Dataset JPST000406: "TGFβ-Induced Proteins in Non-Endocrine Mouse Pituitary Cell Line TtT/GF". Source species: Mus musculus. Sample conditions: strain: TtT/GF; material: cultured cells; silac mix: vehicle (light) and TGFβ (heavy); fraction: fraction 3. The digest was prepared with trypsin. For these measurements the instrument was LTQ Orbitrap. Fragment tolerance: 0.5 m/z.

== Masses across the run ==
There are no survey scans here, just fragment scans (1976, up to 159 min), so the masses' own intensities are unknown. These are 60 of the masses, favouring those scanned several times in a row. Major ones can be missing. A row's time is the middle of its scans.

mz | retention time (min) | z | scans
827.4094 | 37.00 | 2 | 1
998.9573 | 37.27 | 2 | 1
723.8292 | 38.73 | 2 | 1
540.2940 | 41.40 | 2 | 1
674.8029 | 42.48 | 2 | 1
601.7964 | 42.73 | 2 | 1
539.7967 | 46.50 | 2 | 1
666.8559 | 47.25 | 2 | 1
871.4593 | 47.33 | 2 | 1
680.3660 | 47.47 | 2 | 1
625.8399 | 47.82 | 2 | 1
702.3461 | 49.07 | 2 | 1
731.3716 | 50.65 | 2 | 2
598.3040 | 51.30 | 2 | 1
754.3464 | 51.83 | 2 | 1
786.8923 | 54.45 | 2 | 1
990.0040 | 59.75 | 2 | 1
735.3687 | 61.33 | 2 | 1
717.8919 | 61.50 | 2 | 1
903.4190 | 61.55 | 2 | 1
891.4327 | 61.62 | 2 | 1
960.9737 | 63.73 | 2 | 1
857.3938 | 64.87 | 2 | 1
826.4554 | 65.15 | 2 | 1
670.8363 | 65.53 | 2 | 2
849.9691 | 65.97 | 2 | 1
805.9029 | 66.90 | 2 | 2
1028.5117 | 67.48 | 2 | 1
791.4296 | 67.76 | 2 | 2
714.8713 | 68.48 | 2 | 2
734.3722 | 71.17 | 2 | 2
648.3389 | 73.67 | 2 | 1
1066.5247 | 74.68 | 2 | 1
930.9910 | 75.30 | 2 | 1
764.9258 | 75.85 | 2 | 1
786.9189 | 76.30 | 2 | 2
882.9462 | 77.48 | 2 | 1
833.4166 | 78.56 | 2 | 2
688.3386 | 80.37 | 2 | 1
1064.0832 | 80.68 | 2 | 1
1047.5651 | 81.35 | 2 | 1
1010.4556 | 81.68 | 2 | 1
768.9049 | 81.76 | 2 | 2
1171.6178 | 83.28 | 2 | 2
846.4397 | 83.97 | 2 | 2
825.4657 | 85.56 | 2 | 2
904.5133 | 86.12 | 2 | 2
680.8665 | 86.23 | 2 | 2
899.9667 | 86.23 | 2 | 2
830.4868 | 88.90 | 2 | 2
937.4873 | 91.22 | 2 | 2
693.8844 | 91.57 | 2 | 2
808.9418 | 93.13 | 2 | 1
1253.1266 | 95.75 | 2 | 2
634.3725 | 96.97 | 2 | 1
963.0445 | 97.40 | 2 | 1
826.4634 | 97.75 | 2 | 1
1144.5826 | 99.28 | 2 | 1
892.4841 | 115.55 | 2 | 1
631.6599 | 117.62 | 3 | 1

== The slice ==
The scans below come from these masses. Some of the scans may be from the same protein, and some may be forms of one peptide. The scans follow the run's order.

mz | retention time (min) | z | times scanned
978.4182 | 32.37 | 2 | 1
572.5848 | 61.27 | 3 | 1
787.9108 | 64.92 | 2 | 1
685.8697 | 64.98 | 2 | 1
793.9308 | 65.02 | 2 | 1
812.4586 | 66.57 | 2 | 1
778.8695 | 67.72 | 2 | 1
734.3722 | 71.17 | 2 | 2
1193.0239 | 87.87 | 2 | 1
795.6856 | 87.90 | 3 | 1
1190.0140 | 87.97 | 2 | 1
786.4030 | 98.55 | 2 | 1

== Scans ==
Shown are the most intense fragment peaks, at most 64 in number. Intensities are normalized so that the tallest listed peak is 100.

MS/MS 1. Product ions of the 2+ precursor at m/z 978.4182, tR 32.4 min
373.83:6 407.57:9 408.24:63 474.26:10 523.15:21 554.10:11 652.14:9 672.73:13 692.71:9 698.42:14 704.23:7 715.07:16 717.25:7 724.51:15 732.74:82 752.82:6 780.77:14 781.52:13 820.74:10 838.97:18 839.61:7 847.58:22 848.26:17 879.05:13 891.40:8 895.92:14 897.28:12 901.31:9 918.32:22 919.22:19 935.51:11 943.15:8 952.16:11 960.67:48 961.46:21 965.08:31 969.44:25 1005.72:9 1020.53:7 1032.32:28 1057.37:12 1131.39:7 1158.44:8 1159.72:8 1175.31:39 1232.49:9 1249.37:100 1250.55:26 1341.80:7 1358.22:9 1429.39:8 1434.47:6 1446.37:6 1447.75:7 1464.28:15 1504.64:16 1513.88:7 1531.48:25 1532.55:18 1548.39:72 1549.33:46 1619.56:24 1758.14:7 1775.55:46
Peptide candidates:
1) FNTESQGC[Carbamidomethyl]NHEEDAGVR[Label:13C(6)] (0.99)
From: Lysyl oxidase homolog 2 (Loxl2, P58022)
Peak identities: 1249.37 [y11] | 732.74 [y13²⁺] | 1548.39 [b13] | 408.24 [y4] | 1549.33 [b13+i] | 1775.55 [b16] | 1175.31 [b10] | 1032.32 [y9] | 1250.55 [y11+i] | 969.44 [parent-H2O²⁺] | 1531.48 [b13-NH3] | 1619.56 [b14] | 918.32 [y8] | 523.15 [y5] | 838.97 [y15-H2O²⁺ or b15²⁺] | 1532.55 [b13-NH3+i] | 848.26 [y15²⁺] | 895.92 [y16-H2O²⁺] | 652.14 [y6] | 901.31 [y8-NH3] | 717.25 [b12²⁺] | 1446.37 [y13-H2O]

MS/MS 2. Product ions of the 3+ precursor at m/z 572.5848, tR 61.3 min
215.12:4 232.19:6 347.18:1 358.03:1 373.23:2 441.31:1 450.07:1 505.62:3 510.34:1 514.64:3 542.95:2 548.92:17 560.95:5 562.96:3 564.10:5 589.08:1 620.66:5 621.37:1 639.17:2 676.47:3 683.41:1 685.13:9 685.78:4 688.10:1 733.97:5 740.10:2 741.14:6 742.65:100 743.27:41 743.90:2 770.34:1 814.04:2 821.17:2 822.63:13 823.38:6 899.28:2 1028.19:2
Peptide candidates:
1) AC[Carbamidomethyl]DELVEEMEHYGK[Label:13C(6)] (0.99)
From: Procollagen-lysine,2-oxoglutarate 5-dioxygenase 2 (Plod2, Q9R0B9)
Peak identities: 742.65 [y12²⁺] | 548.92 [y13³⁺] | 822.63 [y13²⁺] | 685.13 [y11²⁺] | 232.19 [b2] | 733.97 [y12-H2O²⁺] | 514.64 [y8²⁺] | 676.47 [y11-H2O²⁺] | 814.04 [y13-H2O²⁺] | 373.23 [y3]

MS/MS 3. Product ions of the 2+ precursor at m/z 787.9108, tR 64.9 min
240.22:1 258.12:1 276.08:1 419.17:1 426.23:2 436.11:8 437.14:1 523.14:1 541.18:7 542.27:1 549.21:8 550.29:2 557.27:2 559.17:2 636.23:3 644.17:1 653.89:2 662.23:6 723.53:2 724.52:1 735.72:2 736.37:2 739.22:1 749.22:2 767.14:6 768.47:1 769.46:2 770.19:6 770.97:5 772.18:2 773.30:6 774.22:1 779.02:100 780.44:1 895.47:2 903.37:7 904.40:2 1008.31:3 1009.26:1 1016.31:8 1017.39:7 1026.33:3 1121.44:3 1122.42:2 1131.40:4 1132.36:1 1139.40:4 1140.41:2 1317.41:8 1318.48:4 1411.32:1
Peptide candidates:
1) EKGEDLIQILC[Carbamidomethyl]EK (0.99)
From: Hematopoietic progenitor cell antigen CD34 (Cd34, Q64314)
Peak identities: 779.02 [parent-H2O²⁺] | 1016.31 [y8] | 1317.41 [y11] | 436.11 [y3] | 549.21 [y4] | 903.37 [y7] | 541.18 [b5-H2O] | 767.14 [b7-H2O] | 773.30 [y6-NH3] | 662.23 [y5] | 1318.48 [y11+i] | 1139.40 [b10] | 1131.40 [y9] | 1121.44 [b10-H2O] | 1026.33 [b9] | 1008.31 [b9-H2O] | 904.40 [y7+i] | 559.17 [b5] | 895.47 [b8-H2O] | 426.23 [b4-H2O] | 1140.41 [b10+i] | 550.29 [y4+i] | 774.22 [y6-NH3+i] | 437.14 [y3+i] | 542.27 [b5-H2O+i] | 1132.36 [y9+i]

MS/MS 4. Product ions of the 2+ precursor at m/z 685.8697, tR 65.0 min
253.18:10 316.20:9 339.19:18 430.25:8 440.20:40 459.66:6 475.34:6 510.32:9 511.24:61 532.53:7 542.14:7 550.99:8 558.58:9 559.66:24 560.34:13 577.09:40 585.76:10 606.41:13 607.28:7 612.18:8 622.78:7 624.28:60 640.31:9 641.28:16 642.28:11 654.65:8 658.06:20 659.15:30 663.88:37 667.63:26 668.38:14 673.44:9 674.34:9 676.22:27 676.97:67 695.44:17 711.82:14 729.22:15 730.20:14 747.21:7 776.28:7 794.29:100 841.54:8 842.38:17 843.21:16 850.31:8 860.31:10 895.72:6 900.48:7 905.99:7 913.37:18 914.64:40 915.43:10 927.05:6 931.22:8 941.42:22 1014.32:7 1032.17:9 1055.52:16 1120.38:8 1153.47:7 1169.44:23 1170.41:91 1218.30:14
Peptide candidates:
1) TVDNFVALATGEK[Label:13C(6)] (0.99)
From: Peptidyl-prolyl cis-trans isomerase B (Ppib, P24369)
Peak identities: 794.29 [y8] | 1170.41 [y11] | 676.97 [parent-H2O²⁺] | 511.24 [y5] | 624.28 [y6] | 577.09 [b5] | 440.20 [y4] | 659.15 [b6-NH3] | 676.22 [b6] | 941.42 [y9] | 339.19 [y3] | 913.37 [b9-H2O] | 695.44 [y7] | 842.38 [b8-H2O] | 1055.52 [y10] | 729.22 [b7-H2O] | 860.31 [b8] | 585.76 [y11²⁺] | 316.20 [b3] | 430.25 [b4] | 1153.47 [y11-NH3] | 776.28 [y8-H2O] | 1014.32 [b10-H2O] | 747.21 [b7]

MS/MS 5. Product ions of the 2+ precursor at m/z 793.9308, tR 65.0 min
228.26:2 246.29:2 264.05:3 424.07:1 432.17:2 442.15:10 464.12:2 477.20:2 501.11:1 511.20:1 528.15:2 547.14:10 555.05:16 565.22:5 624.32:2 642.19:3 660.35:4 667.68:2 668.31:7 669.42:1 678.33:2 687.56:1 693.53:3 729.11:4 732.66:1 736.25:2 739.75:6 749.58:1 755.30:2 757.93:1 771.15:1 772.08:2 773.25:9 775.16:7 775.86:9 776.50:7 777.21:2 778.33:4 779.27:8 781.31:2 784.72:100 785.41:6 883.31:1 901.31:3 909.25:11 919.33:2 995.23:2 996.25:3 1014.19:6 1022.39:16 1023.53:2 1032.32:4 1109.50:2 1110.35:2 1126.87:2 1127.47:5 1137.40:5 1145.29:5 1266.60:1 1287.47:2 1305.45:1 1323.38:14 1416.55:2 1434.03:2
Peptide candidates:
1) EK[Label:13C(6)]GEDLIQILC[Carbamidomethyl]EK[Label:13C(6)] (0.99)
From: Hematopoietic progenitor cell antigen CD34 (Cd34, Q64314)
Peak identities: 784.72 [parent-H2O²⁺] | 555.05 [y4] | 1022.39 [y8] | 1323.38 [y11] | 909.25 [y7] | 442.15 [y3] | 547.14 [b5-H2O] | 773.25 [b7-H2O] | 779.27 [y6-NH3] | 668.31 [y5] | 1014.19 [b9-H2O] | 565.22 [b5] | 1145.29 [b10] | 1127.47 [b10-H2O] | 1137.40 [y9] | 729.11 [y12²⁺] | 778.33 [y6-H2O] | 1032.32 [b9] | 901.31 [b8-H2O] | 919.33 [b8] | 678.33 [b6] | 432.17 [b4-H2O] | 1023.53 [y8+i] | 669.42 [y5+i]

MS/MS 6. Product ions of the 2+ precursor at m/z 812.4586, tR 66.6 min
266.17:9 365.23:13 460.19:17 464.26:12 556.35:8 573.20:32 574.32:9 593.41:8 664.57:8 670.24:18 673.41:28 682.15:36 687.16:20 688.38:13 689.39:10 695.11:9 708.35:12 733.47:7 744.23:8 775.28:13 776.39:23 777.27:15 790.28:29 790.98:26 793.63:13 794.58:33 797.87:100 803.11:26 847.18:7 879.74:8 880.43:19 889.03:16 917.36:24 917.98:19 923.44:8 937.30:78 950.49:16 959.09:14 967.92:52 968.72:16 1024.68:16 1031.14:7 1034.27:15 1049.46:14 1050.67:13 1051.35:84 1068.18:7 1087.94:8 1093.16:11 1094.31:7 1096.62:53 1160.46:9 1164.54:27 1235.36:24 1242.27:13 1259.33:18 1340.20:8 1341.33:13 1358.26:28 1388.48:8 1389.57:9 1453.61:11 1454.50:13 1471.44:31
Peptide candidates:
1) IFQALNGATDEVVLK[Label:13C(6)] (0.99)
From: Procollagen-lysine,2-oxoglutarate 5-dioxygenase 2 (Plod2, Q9R0B9)
Peak identities: 1051.35 [y10] | 937.30 [y9] | 682.15 [y13²⁺] | 573.20 [b5] | 1471.44 [b14] | 1164.54 [y11] | 803.11 [parent-H2O²⁺] | 1235.36 [y12] | 687.16 [b6] | 880.43 [y8] | 1259.33 [b12] | 670.24 [b6-NH3] | 460.19 [b4] | 1034.27 [y10-NH3] | 1454.50 [b14-NH3] | 1341.33 [b13-NH3] | 365.23 [y3] | 1242.27 [b12-NH3] | 708.35 [y6] | 464.26 [y4] | 1453.61 [b14-H2O] | 1160.46 [b11] | 266.17 [y2] | 574.32 [b5+i] | 744.23 [b7] | 556.35 [b5-NH3] | 593.41 [y5] | 1031.14 [b10]

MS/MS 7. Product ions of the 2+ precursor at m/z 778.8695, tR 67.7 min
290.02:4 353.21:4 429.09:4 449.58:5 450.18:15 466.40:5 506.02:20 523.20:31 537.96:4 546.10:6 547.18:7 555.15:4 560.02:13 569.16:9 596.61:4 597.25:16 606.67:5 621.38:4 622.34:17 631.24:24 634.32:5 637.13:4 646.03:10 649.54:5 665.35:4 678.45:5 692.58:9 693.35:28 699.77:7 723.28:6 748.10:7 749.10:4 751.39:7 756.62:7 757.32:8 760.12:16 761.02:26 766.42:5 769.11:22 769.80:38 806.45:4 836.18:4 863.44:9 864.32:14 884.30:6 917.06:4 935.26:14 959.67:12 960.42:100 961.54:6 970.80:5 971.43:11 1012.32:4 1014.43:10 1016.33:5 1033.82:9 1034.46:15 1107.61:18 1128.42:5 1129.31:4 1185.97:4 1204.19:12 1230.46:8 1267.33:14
Peptide candidates:
1) C[Carbamidomethyl]EC[Carbamidomethyl]FPGLAVGLDGR[Label:13C(6)] (0.99)
From: Fibrillin-1 (Fbn1, Q61554)
Peak identities: 960.42 [y10] | 769.80 [parent-H2O²⁺] | 523.20 [y5] | 693.35 [y7] | 1107.61 [y11] | 622.34 [y6] | 597.25 [b4] | 1034.46 [b9] | 450.18 [b3] | 864.32 [b7] | 935.26 [b8] | 569.16 [a4] | 863.44 [y9] | 751.39 [b6] | 961.54 [y10+i] | 723.28 [a6] | 466.40 [y4] | 1016.33 [b9-H2O] | 634.32 [y12²⁺] | 353.21 [y3] | 806.45 [y8] | 290.02 [b2]

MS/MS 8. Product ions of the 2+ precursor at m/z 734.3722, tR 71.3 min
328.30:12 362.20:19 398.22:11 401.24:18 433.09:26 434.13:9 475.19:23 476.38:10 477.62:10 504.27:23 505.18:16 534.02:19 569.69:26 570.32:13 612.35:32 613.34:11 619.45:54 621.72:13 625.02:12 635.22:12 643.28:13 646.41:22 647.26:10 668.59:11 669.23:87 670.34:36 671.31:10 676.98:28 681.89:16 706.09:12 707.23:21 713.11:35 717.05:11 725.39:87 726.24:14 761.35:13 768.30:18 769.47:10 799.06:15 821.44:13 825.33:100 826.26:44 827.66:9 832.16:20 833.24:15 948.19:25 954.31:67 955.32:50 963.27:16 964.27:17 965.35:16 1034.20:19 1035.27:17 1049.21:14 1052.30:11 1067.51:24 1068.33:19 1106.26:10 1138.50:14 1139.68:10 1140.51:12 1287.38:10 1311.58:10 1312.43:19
Peptide candidates:
1) DDVALEGVGHFFR[Label:13C(6)] (0.99)
From: Ferritin light chain 1 (Ftl1, P29391)
Peak identities: 825.33 [y7] | 669.23 [y5] | 725.39 [parent-H2O²⁺] | 954.31 [y8] | 619.45 [y11²⁺] | 955.32 [y8+i] | 826.26 [y7+i] | 670.34 [y5+i] | 612.35 [y4] | 676.98 [y12²⁺] | 569.69 [y10²⁺] | 1067.51 [y9] | 475.19 [y3] | 1068.33 [y9+i] | 768.30 [y6] | 1138.50 [y10] | 643.28 [b6] | 1140.51 [b11] | 613.34 [y4+i] | 769.47 [y6+i] | 1139.68 [y10+i] | 1287.38 [b12] | 476.38 [y3+i]

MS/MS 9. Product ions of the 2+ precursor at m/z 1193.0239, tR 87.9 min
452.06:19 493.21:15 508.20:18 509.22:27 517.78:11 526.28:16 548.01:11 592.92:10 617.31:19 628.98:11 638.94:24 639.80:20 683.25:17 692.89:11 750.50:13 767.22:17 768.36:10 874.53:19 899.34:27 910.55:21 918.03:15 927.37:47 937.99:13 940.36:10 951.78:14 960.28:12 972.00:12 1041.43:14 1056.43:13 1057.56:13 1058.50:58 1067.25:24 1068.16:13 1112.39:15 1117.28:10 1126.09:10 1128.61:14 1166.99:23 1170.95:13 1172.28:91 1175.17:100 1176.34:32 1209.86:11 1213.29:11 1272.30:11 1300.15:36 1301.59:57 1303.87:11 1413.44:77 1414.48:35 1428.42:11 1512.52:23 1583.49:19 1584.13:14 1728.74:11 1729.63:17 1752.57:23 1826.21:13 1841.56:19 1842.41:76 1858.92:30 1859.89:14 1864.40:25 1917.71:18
Peptide candidates:
1) EGYC[Carbamidomethyl]FSEVLQNMC[Carbamidomethyl]QIGSSNR[Label:13C(6)] (0.99)
From: Fibrillin-1 (Fbn1, Q61554)
Peak identities: 1172.28 [y10] | 1413.44 [y12] | 1058.50 [y9] | 927.37 [y8] | 1300.15 [y11] | 1414.48 [y12+i] | 1067.25 [b9-H2O] | 638.94 [b5-H2O or y6] | 1512.52 [y13] | 452.06 [y4-NH3] | 1841.56 [b15-H2O] | 767.22 [y7] | 526.28 [y5] | 1128.61 [y19²⁺] | 1068.16 [b9-H2O+i] | 972.00 [b8] | 1728.74 [y15] | 1213.29 [b10] | 628.98 [a5] | 768.36 [y7+i]

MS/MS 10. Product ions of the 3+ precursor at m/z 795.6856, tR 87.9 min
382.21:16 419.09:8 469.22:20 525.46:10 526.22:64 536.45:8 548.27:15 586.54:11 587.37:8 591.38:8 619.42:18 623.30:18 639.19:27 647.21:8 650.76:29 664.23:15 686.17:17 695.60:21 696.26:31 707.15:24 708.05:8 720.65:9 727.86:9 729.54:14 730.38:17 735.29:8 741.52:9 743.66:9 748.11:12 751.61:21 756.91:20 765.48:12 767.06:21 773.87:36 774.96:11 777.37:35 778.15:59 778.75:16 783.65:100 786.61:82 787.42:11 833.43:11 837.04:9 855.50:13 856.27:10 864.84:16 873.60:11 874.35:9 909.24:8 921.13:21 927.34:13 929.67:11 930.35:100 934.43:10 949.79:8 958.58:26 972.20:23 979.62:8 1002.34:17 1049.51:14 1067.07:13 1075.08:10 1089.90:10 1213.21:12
Same neutral mass as scan 9, at another charge and at about the same time. The peaks in common include scan 9's b8, b10, y5 and y8.
Peptide candidates:
1) EGYC[Carbamidomethyl]FSEVLQNMC[Carbamidomethyl]QIGSSNR[Label:13C(6)] (0.99)
From: Fibrillin-1 (Fbn1, Q61554)
Peak identities: 930.35 [b15²⁺] | 526.22 [y5] | 650.76 [y11²⁺] | 639.19 [y6] | 707.15 [y12²⁺] | 972.20 [b8] | 756.91 [y13²⁺] | 469.22 [y4] | 1002.34 [b17²⁺] | 864.84 [y15²⁺ or b14-H2O²⁺] | 382.21 [y3] | 664.23 [b11²⁺] | 927.34 [y8] | 1213.21 [b10] | 586.54 [y10²⁺] | 909.24 [y8-H2O]

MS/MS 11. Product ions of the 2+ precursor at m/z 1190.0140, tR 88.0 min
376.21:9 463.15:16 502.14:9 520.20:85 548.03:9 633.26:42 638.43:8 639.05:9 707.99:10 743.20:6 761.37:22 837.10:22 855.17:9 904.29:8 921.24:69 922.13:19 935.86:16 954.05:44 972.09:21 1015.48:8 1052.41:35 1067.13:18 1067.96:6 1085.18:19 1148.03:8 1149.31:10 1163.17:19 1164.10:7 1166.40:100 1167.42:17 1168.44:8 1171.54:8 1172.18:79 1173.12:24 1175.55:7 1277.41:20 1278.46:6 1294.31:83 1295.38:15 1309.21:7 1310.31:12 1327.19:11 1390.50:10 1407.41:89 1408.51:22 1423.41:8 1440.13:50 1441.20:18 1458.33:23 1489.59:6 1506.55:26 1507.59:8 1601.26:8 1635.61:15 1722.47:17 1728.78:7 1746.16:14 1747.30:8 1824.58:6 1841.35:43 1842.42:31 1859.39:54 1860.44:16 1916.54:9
Against scan 9, this peptide measures about 6.02 Da lighter. Shared peaks include that scan's b8. Shifted by that mass: that scan's y5 to 520.20, y7 to 761.37, y8 to 921.24, y9 to 1052.41, y10 to 1166.40.
Peptide candidates:
1) EGYC[Carbamidomethyl]FSEVLQNMC[Carbamidomethyl]QIGSSNR (0.99)
From: Fibrillin-1 (Fbn1, Q61554)
Peak identities: 1166.40 [y10] | 1407.41 [y12] | 520.20 [y5] | 1294.31 [y11] | 921.24 [y8] | 1859.39 [b15] | 954.05 [b8-H2O] | 633.26 [y6] | 1052.41 [y9] | 1506.55 [y13] | 1458.33 [b12] | 1408.51 [y12+i] | 761.37 [y7] | 972.09 [b8] | 1277.41 [y11-NH3] | 922.13 [y8+i] | 1085.18 [b9] | 1067.13 [b9-H2O] | 1722.47 [y15] | 1167.42 [y10+i] | 1860.44 [b15+i] | 463.15 [y4] | 1635.61 [y14] | 1295.38 [y11+i] | 1310.31 [b11-NH3] | 1327.19 [b11] | 1390.50 [y12-NH3] | 1149.31 [y10-NH3] | 1916.54 [b16] | 376.21 [y3] | 855.17 [b7-H2O] | 639.05 [b5-H2O] | 502.14 [y5-H2O] | 1507.59 [y13+i] | 1015.48 [y17²⁺] | 904.29 [y8-NH3] | 1309.21 [b11-H2O] | 1067.96 [b9-H2O+i] | 1489.59 [y13-NH3] | 743.20 [y7-H2O] | 1278.46 [y11-NH3+i]

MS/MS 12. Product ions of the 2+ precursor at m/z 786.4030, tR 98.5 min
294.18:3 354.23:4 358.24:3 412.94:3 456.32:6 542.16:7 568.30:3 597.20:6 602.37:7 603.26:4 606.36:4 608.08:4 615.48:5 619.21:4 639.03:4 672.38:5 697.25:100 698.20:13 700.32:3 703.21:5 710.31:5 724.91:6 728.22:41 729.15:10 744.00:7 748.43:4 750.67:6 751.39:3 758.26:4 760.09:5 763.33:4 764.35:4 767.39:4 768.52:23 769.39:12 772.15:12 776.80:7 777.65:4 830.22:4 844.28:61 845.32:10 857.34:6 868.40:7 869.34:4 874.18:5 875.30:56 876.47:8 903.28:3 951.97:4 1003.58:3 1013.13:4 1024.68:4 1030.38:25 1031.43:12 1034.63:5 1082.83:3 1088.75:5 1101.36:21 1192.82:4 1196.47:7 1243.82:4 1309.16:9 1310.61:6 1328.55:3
Peptide candidates:
1) LDLEAWFPGSGAFR[Label:13C(6)] (0.99)
From: Serine--tRNA ligase, cytoplasmic (Sars1, P26638)
Peak identities: 697.25 [y7] | 844.28 [y8] | 875.30 [b7] | 728.22 [b6] | 1030.38 [y9] | 1101.36 [y10] | 698.20 [y7+i] | 1031.43 [y9+i] | 845.32 [y8+i] | 729.15 [b6+i] | 876.47 [b7+i] | 542.16 [b5] | 857.34 [b7-H2O] | 710.31 [b6-H2O] | 700.32 [a6]

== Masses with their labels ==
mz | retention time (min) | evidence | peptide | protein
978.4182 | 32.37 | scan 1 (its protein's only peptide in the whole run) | FNTESQGC[Carbamidomethyl]NHEEDAGVR[Label:13C(6)] | Loxl2 (rests on one peptide)
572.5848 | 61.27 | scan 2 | AC[Carbamidomethyl]DELVEEMEHYGK[Label:13C(6)] | Plod2
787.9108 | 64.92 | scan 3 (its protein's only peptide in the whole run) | EKGEDLIQILC[Carbamidomethyl]EK | Cd34 (rests on one peptide)
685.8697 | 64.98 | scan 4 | TVDNFVALATGEK[Label:13C(6)] | Ppib
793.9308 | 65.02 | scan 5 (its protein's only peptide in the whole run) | EK[Label:13C(6)]GEDLIQILC[Carbamidomethyl]EK[Label:13C(6)] | Cd34 (rests on one peptide)
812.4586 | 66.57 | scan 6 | IFQALNGATDEVVLK[Label:13C(6)] | Plod2
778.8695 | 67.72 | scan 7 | C[Carbamidomethyl]EC[Carbamidomethyl]FPGLAVGLDGR[Label:13C(6)] | Fbn1
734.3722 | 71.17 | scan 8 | DDVALEGVGHFFR[Label:13C(6)] | Ftl1
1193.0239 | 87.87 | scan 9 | EGYC[Carbamidomethyl]FSEVLQNMC[Carbamidomethyl]QIGSSNR[Label:13C(6)] | Fbn1
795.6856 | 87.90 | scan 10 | EGYC[Carbamidomethyl]FSEVLQNMC[Carbamidomethyl]QIGSSNR[Label:13C(6)] | Fbn1
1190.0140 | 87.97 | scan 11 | EGYC[Carbamidomethyl]FSEVLQNMC[Carbamidomethyl]QIGSSNR | Fbn1
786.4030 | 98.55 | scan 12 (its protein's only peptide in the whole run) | LDLEAWFPGSGAFR[Label:13C(6)] | Sars1 (rests on one peptide)

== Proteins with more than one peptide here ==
- Scans 2 and 6: 2 peptides of Procollagen-lysine,2-oxoglutarate 5-dioxygenase 2 (Plod2, Q9R0B9). These scans cover residues 218-232 and 575-588 of its 737 residues.
- Scans 7, 9, 10 and 11: 2 peptides of Fibrillin-1 (Fbn1, Q61554). These scans cover residues 639-652 and 2338-2357 of its 2873 residues.